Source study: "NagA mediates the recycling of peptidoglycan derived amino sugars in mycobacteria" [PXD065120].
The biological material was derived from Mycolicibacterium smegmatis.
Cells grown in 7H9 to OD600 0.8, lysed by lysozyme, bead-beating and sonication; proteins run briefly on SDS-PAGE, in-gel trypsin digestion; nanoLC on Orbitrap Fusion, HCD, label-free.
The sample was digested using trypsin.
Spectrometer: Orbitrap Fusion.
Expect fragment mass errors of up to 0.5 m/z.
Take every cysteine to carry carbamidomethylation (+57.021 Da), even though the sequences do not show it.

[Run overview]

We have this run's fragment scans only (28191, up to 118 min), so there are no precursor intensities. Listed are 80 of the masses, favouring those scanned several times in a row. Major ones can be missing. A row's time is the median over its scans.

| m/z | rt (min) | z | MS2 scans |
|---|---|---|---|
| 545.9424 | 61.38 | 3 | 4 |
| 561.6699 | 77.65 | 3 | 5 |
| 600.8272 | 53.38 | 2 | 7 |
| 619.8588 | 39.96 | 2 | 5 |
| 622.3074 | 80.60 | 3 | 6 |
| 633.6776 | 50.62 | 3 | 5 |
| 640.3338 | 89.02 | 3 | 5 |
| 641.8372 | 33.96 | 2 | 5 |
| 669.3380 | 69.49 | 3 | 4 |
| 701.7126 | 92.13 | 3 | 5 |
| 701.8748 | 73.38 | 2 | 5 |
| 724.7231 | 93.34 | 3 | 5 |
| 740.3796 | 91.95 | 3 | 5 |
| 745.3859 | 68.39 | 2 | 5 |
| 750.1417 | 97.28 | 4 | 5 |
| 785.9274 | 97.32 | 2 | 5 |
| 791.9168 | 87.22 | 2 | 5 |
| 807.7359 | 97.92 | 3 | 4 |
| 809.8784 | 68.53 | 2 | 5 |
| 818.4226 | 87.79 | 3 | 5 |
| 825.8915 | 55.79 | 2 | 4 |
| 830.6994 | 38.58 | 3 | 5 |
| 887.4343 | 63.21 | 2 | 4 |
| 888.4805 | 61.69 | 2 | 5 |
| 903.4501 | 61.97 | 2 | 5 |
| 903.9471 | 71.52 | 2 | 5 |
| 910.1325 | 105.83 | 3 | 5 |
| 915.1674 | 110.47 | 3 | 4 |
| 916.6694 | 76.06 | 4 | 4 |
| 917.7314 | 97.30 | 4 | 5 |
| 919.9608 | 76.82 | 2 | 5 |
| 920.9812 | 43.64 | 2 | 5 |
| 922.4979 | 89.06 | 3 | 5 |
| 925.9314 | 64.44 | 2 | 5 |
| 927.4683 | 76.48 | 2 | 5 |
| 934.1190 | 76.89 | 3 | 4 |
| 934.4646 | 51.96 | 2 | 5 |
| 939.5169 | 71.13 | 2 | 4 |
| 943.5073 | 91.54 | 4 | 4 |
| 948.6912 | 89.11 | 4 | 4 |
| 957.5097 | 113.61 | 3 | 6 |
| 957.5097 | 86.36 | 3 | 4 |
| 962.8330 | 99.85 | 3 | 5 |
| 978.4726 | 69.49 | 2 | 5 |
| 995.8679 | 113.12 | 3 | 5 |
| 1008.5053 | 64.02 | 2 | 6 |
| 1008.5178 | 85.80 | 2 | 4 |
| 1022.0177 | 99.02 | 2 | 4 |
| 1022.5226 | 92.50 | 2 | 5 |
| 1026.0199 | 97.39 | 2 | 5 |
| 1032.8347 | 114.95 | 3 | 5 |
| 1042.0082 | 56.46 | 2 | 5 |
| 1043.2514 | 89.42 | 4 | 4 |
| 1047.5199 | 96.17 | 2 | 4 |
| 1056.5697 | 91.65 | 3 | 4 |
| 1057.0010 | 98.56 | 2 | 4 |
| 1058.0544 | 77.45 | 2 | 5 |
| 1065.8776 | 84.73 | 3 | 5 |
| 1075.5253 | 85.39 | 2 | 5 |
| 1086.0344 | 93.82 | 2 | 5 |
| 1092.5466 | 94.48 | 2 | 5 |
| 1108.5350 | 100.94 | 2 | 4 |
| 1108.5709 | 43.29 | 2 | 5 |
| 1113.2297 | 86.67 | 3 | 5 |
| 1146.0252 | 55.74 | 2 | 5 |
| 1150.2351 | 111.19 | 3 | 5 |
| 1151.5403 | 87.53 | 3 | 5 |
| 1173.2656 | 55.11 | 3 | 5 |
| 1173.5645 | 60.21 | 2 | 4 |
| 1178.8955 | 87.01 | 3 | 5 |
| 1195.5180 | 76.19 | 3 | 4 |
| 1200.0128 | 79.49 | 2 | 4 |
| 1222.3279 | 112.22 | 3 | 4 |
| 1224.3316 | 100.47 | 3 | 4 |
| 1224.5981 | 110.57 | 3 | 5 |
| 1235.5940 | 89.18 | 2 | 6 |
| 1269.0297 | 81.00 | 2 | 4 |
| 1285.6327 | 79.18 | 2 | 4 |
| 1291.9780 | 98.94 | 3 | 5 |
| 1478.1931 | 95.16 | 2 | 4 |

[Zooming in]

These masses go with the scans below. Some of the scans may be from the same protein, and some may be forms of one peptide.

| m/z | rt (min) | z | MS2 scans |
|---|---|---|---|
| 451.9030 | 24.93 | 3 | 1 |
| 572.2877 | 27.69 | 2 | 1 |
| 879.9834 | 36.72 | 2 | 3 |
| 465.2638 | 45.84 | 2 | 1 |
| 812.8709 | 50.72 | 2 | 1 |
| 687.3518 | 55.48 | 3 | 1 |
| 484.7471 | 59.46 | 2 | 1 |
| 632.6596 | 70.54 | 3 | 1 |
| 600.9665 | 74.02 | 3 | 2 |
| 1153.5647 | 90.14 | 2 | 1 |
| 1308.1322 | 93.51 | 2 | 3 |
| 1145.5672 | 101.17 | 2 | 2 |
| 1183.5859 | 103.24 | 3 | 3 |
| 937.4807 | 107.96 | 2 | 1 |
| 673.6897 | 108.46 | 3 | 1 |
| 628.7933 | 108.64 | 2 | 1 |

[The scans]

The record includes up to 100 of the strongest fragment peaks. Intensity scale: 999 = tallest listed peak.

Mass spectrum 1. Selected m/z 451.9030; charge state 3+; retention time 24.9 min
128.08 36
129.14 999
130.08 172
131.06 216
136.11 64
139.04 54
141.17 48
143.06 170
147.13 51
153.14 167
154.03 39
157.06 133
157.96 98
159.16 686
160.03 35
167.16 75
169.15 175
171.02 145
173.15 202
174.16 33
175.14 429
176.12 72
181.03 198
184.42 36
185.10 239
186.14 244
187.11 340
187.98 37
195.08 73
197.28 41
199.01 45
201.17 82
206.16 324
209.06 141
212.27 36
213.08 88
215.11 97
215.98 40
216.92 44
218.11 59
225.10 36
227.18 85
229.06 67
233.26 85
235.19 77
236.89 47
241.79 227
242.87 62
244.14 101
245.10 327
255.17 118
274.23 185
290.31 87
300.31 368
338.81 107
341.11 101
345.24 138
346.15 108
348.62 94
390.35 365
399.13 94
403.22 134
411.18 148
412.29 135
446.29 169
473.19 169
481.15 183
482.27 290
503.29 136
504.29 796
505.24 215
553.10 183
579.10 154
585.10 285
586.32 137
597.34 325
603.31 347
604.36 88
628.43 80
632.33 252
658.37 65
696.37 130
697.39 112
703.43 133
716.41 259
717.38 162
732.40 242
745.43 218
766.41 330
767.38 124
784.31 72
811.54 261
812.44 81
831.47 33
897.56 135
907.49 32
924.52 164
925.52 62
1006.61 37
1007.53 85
Annotated peaks: y1+ at 175.14; y2+ at 274.23; y3+ at 411.18; y3++ at 206.16; y4+ at 482.27; y4++ at 241.79; y5+ at 597.34; y6+ at 696.37; y6++ at 348.62; y7+ at 811.54; y8+ at 924.52; y10++ at 585.10; y10+++ at 390.35; b2+ at 186.14; b6+ at 658.37; y8-NH3+ at 907.49; b2-NH3+ at 169.15; a3+ at 255.17; y7+ isotope at 812.44
Rank 1: GKPM[Oxidation]IDVDAHVR (prob. 0.99)
From: Deferrochelatase (MSMEI_5271, I7GFA7)

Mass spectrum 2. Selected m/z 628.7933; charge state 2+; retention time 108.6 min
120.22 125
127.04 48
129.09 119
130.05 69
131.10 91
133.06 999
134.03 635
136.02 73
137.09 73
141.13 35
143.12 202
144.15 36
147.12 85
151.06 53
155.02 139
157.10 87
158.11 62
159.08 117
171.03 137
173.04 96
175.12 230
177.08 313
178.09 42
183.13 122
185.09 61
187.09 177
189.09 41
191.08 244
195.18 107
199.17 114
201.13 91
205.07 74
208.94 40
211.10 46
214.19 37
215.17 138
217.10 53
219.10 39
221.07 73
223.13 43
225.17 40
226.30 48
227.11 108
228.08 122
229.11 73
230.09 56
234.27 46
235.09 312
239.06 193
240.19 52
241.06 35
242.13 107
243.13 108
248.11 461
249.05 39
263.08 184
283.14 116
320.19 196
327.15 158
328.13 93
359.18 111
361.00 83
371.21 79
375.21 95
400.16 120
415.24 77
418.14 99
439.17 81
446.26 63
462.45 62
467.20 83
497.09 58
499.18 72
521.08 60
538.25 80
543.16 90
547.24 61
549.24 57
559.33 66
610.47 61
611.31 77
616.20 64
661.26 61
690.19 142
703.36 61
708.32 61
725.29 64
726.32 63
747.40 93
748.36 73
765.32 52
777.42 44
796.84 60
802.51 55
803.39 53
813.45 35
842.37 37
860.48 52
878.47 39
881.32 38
Annotated peaks: y2+ at 191.08; y3+ at 248.11; y5+ at 418.14; y8+ at 703.36; b2+ at 263.08; b3+ at 320.19; b4+ at 467.20; y2-H2O+ at 173.04; y5-H2O+ at 400.16; b7-H2O+ at 708.32; b9-H2O+ at 878.47; a2+ at 235.09; a4+ at 439.17; imm. F at 120.22
Rank 1: DFGFSTAIGIGGD (prob. 0.99)
From: Succinate--CoA ligase [ADP-forming] subunit alpha (sucD, A0R3M3)

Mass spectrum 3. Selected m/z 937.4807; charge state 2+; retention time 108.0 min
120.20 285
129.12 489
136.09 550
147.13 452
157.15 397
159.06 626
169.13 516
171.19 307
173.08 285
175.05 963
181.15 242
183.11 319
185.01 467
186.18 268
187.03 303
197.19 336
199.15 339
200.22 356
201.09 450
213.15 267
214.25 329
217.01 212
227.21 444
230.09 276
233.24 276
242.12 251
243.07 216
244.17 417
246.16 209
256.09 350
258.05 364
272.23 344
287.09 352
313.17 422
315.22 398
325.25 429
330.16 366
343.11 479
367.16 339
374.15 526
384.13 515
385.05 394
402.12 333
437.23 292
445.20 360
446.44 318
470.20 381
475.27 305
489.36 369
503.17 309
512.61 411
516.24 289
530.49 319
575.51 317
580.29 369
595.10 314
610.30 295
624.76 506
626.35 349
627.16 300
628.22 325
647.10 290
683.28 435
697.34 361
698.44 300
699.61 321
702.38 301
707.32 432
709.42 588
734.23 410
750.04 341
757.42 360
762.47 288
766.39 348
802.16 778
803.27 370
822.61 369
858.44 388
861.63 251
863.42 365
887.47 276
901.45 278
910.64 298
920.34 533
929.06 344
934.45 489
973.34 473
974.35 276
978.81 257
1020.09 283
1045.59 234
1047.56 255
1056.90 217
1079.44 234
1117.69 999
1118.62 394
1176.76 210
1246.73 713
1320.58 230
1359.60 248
Annotated peaks: y1+ at 147.13; y11+ at 1117.69; y13+ at 1359.60; b2+ at 173.08; b3+ at 287.09; b4+ at 402.12; b7+ at 757.42; y1-H2O+ at 129.12; y2-H2O+ at 242.12; y3-H2O+ at 313.17; b4-H2O+ at 384.13; imm. F at 120.20; y11+ isotope at 1118.62
Rank 1: DGNDIELPVFGSVAEAIK (prob. 0.90)
From: Succinate--CoA ligase [ADP-forming] subunit alpha (sucD, A0R3M3)

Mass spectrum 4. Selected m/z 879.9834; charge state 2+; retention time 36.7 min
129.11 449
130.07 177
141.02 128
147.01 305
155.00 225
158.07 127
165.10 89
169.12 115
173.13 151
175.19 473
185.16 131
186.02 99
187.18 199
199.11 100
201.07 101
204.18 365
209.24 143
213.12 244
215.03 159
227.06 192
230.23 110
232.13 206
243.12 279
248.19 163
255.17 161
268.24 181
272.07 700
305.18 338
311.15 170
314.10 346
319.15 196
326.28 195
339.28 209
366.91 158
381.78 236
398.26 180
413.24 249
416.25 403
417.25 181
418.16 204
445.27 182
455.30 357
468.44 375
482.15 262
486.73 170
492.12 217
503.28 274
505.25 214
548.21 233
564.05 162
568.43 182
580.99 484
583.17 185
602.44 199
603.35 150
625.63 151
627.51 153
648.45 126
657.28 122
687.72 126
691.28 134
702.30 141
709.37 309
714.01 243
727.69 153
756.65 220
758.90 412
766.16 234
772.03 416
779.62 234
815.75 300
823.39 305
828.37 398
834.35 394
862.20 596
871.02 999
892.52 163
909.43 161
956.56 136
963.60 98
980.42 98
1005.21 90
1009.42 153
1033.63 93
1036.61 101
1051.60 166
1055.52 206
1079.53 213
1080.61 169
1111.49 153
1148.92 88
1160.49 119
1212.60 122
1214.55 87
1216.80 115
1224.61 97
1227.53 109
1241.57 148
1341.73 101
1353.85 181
Annotated peaks: y1+ at 147.01; y2+ at 248.19; y3+ at 305.18; y4+ at 418.16; y6+ at 648.45; y8++ at 445.27; y10+ at 1160.49; y10++ at 580.99; y14++ at 758.90; y15++ at 823.39; b2+ at 243.12; b3+ at 314.10; b10+ at 1111.49; b12+ at 1341.73; y1-H2O+ at 129.11; b9-H2O+ at 980.42; a2+ at 215.03; precursor-H2O++ at 871.02
Rank 1: LEAAVDRDKLETLGTK (prob. 0.99)
From: Hemerythrin HHE cation binding region (MSMEI_6051, I7GAB3)

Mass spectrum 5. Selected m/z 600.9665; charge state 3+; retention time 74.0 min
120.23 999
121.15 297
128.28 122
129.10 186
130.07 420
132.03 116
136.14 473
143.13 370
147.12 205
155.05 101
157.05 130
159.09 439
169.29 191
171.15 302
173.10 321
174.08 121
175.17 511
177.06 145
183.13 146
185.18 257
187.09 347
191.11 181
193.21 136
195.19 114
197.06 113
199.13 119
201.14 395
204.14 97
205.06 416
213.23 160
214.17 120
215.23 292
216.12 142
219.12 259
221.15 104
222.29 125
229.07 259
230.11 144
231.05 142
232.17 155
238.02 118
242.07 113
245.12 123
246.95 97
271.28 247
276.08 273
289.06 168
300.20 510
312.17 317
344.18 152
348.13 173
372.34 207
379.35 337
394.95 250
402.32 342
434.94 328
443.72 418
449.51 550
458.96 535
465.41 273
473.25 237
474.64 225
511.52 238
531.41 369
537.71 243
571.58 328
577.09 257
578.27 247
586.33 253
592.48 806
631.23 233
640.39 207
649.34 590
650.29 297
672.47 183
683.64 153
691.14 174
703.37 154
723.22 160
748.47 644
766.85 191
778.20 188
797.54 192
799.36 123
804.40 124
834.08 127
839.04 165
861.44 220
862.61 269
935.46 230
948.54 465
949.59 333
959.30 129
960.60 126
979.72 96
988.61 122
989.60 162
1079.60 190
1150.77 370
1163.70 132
Annotated peaks: y1+ at 175.17; y2+ at 312.17; y5+ at 649.34; y6+ at 748.47; y7+ at 861.44; y8+ at 948.54; y9+ at 1079.60; y10+ at 1150.77; y11++ at 640.39; b2+ at 205.06; b11++ at 577.09; b2-H2O+ at 187.09; imm. F at 120.23; y5+ isotope at 650.29; y8+ isotope at 949.59
Rank 1: FGFAVEAMSLVAEHHR (prob. 0.99)
From: Riboflavin biosynthesis protein (ribF, I7FJY0)

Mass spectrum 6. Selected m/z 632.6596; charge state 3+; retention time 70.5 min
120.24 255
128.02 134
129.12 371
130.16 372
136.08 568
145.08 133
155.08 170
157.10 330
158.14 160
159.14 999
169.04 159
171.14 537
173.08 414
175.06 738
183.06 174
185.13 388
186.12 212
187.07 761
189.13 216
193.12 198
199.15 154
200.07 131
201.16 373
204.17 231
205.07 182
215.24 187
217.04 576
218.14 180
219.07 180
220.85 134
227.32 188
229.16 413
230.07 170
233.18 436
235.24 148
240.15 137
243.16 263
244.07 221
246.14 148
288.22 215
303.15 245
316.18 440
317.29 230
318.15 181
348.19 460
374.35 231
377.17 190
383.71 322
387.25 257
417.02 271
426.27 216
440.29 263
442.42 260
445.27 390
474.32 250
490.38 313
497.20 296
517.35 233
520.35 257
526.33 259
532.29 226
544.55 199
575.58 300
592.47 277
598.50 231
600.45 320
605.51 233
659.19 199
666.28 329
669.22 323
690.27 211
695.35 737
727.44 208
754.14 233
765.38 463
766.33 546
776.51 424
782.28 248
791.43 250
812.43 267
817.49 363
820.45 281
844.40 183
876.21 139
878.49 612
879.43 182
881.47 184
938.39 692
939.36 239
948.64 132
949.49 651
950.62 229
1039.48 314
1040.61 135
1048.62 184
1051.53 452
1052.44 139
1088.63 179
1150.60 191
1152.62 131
Annotated peaks: y1+ at 175.06; y2+ at 246.14; y3+ at 303.15; y4+ at 440.29; y5+ at 497.20; y7+ at 695.35; y7++ at 348.19; y8+ at 766.33; y8++ at 383.71; y9+ at 881.47; y10+ at 938.39; y11+ at 1051.53; y11++ at 526.33; y12+ at 1150.60; y12++ at 575.58; b2+ at 187.07; y1-H2O+ at 157.10; b2-H2O+ at 169.04; a2+ at 159.14; y10+ isotope at 939.36; y11+ isotope at 1052.44
Rank 1: SVLGM[Oxidation]LEVLGDAPTGHGAR (prob. 0.99)
From: Hemerythrin HHE cation binding region (MSMEI_6051, I7GAB3)

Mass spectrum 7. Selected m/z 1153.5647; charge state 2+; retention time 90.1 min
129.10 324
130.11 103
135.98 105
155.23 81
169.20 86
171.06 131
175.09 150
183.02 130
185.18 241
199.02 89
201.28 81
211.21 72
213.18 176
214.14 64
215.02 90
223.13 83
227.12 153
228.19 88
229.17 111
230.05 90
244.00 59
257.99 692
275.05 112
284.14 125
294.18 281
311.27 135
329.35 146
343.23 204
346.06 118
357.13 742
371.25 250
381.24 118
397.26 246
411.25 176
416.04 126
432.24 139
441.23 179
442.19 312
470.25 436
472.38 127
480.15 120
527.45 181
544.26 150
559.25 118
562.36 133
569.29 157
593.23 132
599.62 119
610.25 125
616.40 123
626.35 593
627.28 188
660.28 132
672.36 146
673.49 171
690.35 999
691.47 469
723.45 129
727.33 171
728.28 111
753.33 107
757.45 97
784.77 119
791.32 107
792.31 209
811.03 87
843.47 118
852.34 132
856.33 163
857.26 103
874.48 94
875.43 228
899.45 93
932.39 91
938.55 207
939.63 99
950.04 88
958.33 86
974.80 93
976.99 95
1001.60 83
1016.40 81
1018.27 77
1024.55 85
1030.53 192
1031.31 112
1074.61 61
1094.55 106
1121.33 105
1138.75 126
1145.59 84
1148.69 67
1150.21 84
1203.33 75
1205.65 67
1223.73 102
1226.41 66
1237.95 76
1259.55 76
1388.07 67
Annotated peaks: y2+ at 294.18; y5+ at 593.23; y6+ at 690.35; y7+ at 791.32; y8+ at 938.55; y10+ at 1094.55; y11+ at 1223.73; b2+ at 129.10; b3+ at 257.99; b4+ at 357.13; b5+ at 470.25; b6+ at 569.29; b7+ at 626.35; y6-H2O+ at 672.36; y11-H2O+ at 1205.65; b8-NH3+ at 723.45; b9-NH3+ at 852.34; a5+ at 442.19; b7+ isotope at 627.28; y6+ isotope at 691.47; y8+ isotope at 939.63
Rank 1: GAEVLVGNEDVEGVFTPGELM[Oxidation]K (prob. 0.99)
From: OsmC-like protein (MSMEG_2421, A0QV23)

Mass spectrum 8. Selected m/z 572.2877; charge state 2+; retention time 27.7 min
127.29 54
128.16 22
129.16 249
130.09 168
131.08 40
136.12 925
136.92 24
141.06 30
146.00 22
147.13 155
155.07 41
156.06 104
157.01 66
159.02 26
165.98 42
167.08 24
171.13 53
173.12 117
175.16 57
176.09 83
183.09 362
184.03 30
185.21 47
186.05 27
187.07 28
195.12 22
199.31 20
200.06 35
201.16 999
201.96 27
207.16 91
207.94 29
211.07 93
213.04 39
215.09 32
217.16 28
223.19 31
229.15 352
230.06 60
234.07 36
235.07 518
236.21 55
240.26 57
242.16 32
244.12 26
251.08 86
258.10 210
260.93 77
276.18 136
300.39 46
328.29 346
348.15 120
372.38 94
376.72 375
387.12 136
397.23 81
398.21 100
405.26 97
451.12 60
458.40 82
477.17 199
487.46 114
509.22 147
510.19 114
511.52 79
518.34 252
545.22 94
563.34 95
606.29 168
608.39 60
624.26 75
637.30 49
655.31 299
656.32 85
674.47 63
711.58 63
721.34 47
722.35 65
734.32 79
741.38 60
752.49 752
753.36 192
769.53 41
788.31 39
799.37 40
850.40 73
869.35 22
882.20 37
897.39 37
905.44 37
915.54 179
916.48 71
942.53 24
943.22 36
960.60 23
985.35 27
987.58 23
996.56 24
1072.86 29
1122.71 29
Annotated peaks: y1+ at 147.13; y2+ at 276.18; y3+ at 405.26; y4+ at 518.34; y5+ at 655.31; y5++ at 328.29; y6+ at 752.49; y6++ at 376.72; y7+ at 915.54; y7++ at 458.40; b2+ at 229.15; y1-H2O+ at 129.16; y2-H2O+ at 258.10; y3-H2O+ at 387.12; y5-H2O+ at 637.30; y6-H2O+ at 734.32; y7-H2O+ at 897.39; y8-H2O+ at 996.56; b2-H2O+ at 211.07; b5-H2O+ at 608.39; b6-H2O+ at 721.34; b7-H2O+ at 850.40; a2+ at 201.16; precursor-H2O++ at 563.34; imm. Y at 136.12; y5+ isotope at 656.32; y6+ isotope at 753.36; y7+ isotope at 916.48
Rank 1: EVYPHLEEK (prob. 0.99)
From: OsmC-like protein (MSMEG_2421, A0QV23)

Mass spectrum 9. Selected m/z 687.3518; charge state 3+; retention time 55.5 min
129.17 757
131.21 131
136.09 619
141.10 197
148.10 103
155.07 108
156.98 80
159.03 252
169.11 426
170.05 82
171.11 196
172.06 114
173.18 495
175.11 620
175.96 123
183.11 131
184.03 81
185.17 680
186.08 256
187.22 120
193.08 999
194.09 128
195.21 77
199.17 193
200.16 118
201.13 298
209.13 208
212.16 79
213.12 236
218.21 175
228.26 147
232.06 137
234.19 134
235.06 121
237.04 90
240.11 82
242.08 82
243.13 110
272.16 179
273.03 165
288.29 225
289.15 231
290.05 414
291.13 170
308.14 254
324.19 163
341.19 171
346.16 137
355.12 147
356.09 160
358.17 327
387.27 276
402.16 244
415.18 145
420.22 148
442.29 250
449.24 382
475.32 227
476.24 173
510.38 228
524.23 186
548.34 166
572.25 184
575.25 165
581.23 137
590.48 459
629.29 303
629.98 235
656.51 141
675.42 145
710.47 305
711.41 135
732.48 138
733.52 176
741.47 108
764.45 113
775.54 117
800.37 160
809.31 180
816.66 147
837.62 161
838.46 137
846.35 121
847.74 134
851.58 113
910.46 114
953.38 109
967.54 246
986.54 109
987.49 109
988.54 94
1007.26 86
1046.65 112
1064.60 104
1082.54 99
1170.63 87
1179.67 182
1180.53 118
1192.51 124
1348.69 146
Annotated peaks: y1+ at 175.11; y4+ at 524.23; y6+ at 710.47; y8+ at 910.46; y9+ at 967.54; y10+ at 1082.54; y11+ at 1179.67; y11++ at 590.48; b2+ at 213.12; a2+ at 185.17; y7+ or y16++ at 809.31; y6+ isotope at 711.41; y11+ isotope at 1180.53
Rank 1: IVDDNGVPAPDGTVGELHVR (prob. 0.90)
From: AMP-binding enzyme (MSMEG_3468, A0QXY3)

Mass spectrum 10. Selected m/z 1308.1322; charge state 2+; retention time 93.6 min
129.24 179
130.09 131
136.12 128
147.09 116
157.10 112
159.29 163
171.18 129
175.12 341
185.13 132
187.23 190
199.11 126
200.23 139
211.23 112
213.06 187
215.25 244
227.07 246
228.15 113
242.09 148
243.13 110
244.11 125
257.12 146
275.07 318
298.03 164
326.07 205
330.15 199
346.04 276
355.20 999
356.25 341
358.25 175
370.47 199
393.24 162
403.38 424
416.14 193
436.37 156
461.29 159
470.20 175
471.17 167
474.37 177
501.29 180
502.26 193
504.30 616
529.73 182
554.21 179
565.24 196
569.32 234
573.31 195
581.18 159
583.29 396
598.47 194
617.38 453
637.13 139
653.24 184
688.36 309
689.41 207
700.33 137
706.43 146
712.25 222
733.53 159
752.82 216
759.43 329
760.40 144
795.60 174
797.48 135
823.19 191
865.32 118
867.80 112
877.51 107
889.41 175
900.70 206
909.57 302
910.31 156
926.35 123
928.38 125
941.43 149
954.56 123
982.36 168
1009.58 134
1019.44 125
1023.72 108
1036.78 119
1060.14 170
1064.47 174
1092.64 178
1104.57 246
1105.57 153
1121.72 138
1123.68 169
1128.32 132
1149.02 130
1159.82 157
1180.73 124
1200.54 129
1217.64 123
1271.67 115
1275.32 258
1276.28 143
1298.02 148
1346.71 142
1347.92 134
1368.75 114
Annotated peaks: y1+ at 147.09; y2+ at 275.07; y4+ at 403.38; y5+ at 504.30; y6+ at 617.38; y7+ at 688.36; y8+ at 759.43; y11+ at 1104.57; y12+ at 1217.64; y13+ at 1346.71; b2+ at 215.25; b8+ at 926.35; a2+ at 187.23; y8+ isotope at 760.40; y11+ isotope at 1105.57
Rank 1: LTEDPEQLDVEELSEEAAITGAQK (prob. 0.99)
From: OB-fold nucleic acid binding domain protein (MSMEG_2768, A0QW11)

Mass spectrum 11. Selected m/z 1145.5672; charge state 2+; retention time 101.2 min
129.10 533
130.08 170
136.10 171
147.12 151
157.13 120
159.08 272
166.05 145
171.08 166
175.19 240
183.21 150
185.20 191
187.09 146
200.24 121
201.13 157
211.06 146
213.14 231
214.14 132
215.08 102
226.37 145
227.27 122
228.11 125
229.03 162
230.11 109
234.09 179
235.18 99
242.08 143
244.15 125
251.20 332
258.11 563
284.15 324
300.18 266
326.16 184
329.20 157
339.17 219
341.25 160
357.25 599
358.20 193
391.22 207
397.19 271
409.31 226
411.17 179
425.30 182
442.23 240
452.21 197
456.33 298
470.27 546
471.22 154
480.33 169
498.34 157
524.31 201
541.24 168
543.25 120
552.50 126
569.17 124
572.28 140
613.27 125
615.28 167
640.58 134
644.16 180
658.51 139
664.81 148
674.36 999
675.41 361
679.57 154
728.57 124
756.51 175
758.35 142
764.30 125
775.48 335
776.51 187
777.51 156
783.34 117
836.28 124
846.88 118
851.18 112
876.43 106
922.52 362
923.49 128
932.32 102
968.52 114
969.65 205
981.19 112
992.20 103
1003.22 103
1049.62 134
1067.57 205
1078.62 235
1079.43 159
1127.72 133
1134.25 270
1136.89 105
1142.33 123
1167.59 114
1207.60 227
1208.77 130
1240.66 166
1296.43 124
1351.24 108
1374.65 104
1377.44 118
Relative to scan 7, this peptide measures about 15.99 Da lighter. Shared peaks include scan 7's b2+, b3+, b4+ and b5+. Shifted by that mass: scan 7's y6+ to 674.36, y7+ to 775.48, y8+ to 922.52, y10+ to 1078.62, y11+ to 1207.60.
Annotated peaks: y1+ at 147.12; y3+ at 391.22; y6+ at 674.36; y7+ at 775.48; y8+ at 922.52; y10+ at 1078.62; y11+ at 1207.60; b2+ at 129.10; b3+ at 258.11; b4+ at 357.25; b5+ at 470.27; y7-NH3+ at 758.35; b4-H2O+ at 339.17; b5-H2O+ at 452.21; a4+ at 329.20; a5+ at 442.23; b4+ isotope at 358.20; b5+ isotope at 471.22; y6+ isotope at 675.41; y7+ isotope at 776.51; y8+ isotope at 923.49; y10+ isotope at 1079.43; y11+ isotope at 1208.77
Rank 1: GAEVLVGNEDVEGVFTPGELMK (prob. 0.99)
From: OsmC-like protein (MSMEG_2421, A0QV23)

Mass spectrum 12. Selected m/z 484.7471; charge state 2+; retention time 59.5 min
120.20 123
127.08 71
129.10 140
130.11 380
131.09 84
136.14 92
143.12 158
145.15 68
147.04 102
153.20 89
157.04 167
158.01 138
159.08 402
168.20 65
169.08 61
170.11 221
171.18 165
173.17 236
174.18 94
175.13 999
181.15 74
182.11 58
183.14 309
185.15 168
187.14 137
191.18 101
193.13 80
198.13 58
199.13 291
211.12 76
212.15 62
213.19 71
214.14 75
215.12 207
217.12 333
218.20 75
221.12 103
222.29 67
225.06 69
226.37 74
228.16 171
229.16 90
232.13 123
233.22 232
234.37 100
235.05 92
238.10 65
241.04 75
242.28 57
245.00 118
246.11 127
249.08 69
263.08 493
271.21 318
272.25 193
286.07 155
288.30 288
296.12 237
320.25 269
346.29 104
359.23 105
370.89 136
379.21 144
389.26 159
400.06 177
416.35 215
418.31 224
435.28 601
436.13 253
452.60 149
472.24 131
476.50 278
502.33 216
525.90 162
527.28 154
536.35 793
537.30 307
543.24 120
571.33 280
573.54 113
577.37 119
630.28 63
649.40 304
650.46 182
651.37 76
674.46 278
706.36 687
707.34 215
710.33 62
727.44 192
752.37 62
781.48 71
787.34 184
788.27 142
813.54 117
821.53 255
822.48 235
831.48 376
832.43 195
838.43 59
Annotated peaks: y1+ at 175.13; y2+ at 288.30; y3+ at 435.28; y4+ at 536.35; y5+ at 649.40; y6+ at 706.36; y7+ at 821.53; b2+ at 263.08; b3+ at 320.25; y2-NH3+ at 271.21; b2-H2O+ at 245.00; a2+ at 235.05; y4+ isotope at 537.30; y6+ isotope at 707.34
Rank 1: M[Oxidation]DGLTFLR (prob. 0.99)
From: Hemerythrin HHE cation binding region (MSMEI_6051, I7GAB3)

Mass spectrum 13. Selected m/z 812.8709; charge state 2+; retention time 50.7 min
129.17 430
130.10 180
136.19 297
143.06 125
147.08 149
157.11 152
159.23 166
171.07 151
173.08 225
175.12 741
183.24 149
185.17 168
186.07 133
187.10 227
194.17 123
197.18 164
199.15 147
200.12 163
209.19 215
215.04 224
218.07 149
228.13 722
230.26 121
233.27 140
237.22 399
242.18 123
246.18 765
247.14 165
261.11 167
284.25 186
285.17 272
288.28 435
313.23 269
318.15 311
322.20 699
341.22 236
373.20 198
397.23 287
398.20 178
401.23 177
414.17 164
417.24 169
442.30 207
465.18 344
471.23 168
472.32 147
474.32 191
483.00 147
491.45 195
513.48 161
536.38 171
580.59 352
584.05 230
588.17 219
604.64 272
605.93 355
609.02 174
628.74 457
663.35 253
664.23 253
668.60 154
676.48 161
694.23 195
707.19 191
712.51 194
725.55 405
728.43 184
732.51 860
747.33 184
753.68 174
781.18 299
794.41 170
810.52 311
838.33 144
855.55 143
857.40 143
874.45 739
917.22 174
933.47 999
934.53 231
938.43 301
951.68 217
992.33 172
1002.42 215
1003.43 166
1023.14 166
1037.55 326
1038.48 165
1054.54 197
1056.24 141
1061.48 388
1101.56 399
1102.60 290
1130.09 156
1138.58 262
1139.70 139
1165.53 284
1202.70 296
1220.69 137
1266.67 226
Annotated peaks: y1+ at 175.12; y2+ at 288.28; y3+ at 417.24; y6+ at 874.45; y7+ at 1002.42; y8+ at 1165.53; y9+ at 1266.67; b3+ at 246.18; y6-NH3+ at 857.40; b3-H2O+ at 228.13; b4-H2O+ at 341.22; b5-H2O+ at 442.30; imm. Y at 136.19; y7+ isotope at 1003.43
Rank 1: SGTLTYQM[Oxidation]M[Oxidation]YELR (prob. 0.99)
From: Succinate--CoA ligase [ADP-forming] subunit alpha (sucD, A0R3M3)

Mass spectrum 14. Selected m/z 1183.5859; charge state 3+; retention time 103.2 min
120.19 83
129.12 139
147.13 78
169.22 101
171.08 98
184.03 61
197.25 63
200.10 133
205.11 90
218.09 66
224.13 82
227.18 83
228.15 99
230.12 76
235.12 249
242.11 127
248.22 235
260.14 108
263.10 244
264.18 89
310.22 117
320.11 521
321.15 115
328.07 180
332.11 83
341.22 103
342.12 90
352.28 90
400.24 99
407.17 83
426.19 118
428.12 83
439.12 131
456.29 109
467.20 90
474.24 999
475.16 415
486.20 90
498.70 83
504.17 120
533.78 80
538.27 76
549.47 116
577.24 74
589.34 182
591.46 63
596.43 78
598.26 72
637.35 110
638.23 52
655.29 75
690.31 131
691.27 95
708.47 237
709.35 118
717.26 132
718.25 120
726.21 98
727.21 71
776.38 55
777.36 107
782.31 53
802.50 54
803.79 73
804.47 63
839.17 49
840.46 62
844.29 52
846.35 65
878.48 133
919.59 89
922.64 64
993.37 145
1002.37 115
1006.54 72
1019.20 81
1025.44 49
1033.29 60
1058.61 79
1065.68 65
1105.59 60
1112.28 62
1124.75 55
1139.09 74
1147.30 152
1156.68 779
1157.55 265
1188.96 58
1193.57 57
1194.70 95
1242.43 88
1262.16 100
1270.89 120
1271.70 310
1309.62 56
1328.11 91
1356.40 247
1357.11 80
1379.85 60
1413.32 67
Compared with scan 2, this peptide measures about 2292.16 Da heavier. Shared peaks include that scan's b2+, b3+ and b4+.
Annotated peaks: y1+ at 147.13; y2+ at 248.22; y4+ at 474.24; y5+ at 589.34; y6+ at 717.26; y7+ at 846.35; y8+ at 993.37; y10+ at 1193.57; y16++ at 922.64; y23++ at 1242.43; y24++ at 1270.89; b2+ at 263.10; b3+ at 320.11; b4+ at 467.20; b6+ at 655.29; b7+ at 726.21; y1-H2O+ at 129.12; y2-H2O+ at 230.12; y4-H2O+ at 456.29; b9-H2O+ at 878.48; b12-H2O+ at 1105.59; a2+ at 235.12; imm. F at 120.19; y4+ isotope at 475.16
Rank 1: DFGFSTAIGIGGDPVIGTTHIDAIEAFEKDPETK (prob. 0.99)
From: Succinate--CoA ligase [ADP-forming] subunit alpha (sucD, A0R3M3)

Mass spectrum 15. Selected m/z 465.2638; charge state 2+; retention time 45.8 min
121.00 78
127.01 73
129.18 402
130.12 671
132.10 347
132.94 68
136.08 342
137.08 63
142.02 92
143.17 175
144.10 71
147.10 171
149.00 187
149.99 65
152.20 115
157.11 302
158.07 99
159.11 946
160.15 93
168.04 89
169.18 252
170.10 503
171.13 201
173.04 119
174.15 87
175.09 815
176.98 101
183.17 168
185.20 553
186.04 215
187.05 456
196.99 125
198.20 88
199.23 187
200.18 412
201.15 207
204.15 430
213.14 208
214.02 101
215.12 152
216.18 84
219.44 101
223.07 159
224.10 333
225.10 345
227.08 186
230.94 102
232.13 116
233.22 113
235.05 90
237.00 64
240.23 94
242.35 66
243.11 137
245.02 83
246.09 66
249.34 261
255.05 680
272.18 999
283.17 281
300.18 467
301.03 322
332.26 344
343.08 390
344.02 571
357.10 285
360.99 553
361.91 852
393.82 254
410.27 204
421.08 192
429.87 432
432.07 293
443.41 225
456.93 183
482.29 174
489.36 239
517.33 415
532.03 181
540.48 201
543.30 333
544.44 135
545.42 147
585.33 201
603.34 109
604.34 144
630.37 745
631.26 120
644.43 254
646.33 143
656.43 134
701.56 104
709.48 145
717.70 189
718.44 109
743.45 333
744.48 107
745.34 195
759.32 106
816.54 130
Annotated peaks: y1+ at 147.10; y2+ at 204.15; y4+ at 332.26; y6+ at 517.33; y7+ at 630.37; y8+ at 743.45; b2+ at 300.18; a2+ at 272.18; y7+ isotope at 631.26; y8+ isotope at 744.48
Rank 1: WLLGQGAGK (prob. 0.99)
From: AMP-binding enzyme (MSMEG_3468, A0QXY3)

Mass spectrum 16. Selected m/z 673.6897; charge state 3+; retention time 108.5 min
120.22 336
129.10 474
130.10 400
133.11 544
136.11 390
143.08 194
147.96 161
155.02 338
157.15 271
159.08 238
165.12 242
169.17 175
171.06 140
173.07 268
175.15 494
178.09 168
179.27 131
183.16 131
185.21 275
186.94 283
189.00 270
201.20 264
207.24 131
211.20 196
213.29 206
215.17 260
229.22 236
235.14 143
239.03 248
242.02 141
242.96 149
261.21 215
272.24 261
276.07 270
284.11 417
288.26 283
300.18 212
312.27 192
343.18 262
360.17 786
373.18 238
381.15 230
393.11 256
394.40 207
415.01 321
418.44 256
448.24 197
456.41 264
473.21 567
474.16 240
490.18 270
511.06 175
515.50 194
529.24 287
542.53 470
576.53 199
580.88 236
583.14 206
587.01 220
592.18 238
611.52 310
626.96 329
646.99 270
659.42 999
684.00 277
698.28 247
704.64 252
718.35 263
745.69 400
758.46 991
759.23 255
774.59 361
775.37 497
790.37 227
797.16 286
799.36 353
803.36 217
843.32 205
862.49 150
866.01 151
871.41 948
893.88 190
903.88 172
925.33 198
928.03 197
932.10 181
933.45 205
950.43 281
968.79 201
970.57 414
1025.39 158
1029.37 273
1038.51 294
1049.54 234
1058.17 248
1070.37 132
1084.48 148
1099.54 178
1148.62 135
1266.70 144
Annotated peaks: y1+ at 175.15; y3+ at 360.17; y4+ at 473.21; y5+ at 659.42; y6+ at 758.46; y7+ at 871.41; y8+ at 970.57; b9+ at 950.43; b10+ at 1049.54; b11+ at 1148.62; y1-H2O+ at 157.15; y3-NH3+ at 343.18; a2+ at 173.07; imm. F at 120.22; imm. W at 159.08; y4+ isotope at 474.16
Rank 1: AELFDGTDTVVLVWLGQR (prob. 0.99)
From: OB-fold nucleic acid binding domain protein (MSMEG_2768, A0QW11)

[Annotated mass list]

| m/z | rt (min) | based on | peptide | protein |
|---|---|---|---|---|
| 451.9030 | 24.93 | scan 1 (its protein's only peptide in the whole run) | GKPM[Oxidation]IDVDAHVR | Deferrochelatase (I7GFA7) (rests on one peptide) |
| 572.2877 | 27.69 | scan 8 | EVYPHLEEK | OsmC-like protein (A0QV23) |
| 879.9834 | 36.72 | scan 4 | LEAAVDRDKLETLGTK | Hemerythrin HHE cation binding region (I7GAB3) |
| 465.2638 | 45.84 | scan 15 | WLLGQGAGK | AMP-binding enzyme (A0QXY3) |
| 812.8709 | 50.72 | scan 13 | SGTLTYQM[Oxidation]M[Oxidation]YELR | sucD |
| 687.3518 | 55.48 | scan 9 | IVDDNGVPAPDGTVGELHVR | AMP-binding enzyme (A0QXY3) |
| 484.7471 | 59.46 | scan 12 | M[Oxidation]DGLTFLR | Hemerythrin HHE cation binding region (I7GAB3) |
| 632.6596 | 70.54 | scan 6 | SVLGM[Oxidation]LEVLGDAPTGHGAR | Hemerythrin HHE cation binding region (I7GAB3) |
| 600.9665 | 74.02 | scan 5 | FGFAVEAMSLVAEHHR | ribF |
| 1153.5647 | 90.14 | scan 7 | GAEVLVGNEDVEGVFTPGELM[Oxidation]K | OsmC-like protein (A0QV23) |
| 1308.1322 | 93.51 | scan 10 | LTEDPEQLDVEELSEEAAITGAQK | OB-fold nucleic acid binding domain protein (A0QW11) |
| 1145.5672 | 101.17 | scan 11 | GAEVLVGNEDVEGVFTPGELMK | OsmC-like protein (A0QV23) |
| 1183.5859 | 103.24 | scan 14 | DFGFSTAIGIGGDPVIGTTHIDAIEAFEKDPETK | sucD |
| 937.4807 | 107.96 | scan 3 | DGNDIELPVFGSVAEAIK | sucD |
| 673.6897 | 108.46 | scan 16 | AELFDGTDTVVLVWLGQR | OB-fold nucleic acid binding domain protein (A0QW11) |
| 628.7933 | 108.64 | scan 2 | DFGFSTAIGIGGD | sucD |

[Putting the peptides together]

- Scans 2, 3, 13 and 14: 4 peptides of Succinate--CoA ligase [ADP-forming] subunit alpha (sucD, A0R3M3). These scans cover residues 54-71 and 165-211 of its 300 residues.
- Scans 4, 6 and 12: 3 peptides of Hemerythrin HHE cation binding region (MSMEI_6051, I7GAB3). These scans cover residues 1-8, 13-31 and 125-140 of its 194 residues.
- Scans 7, 8 and 11: 2 peptides of OsmC-like protein (MSMEG_2421, A0QV23). These scans cover residues 21-42 and 80-88 of its 139 residues.
- Scans 9 and 15: 2 peptides of AMP-binding enzyme (MSMEG_3468, A0QXY3). These scans cover residues 47-55 and 341-360 of its 518 residues.
- Scans 10 and 16: 2 peptides of OB-fold nucleic acid binding domain protein (MSMEG_2768, A0QW11). These scans cover residues 15-38 and 70-87 of its 123 residues.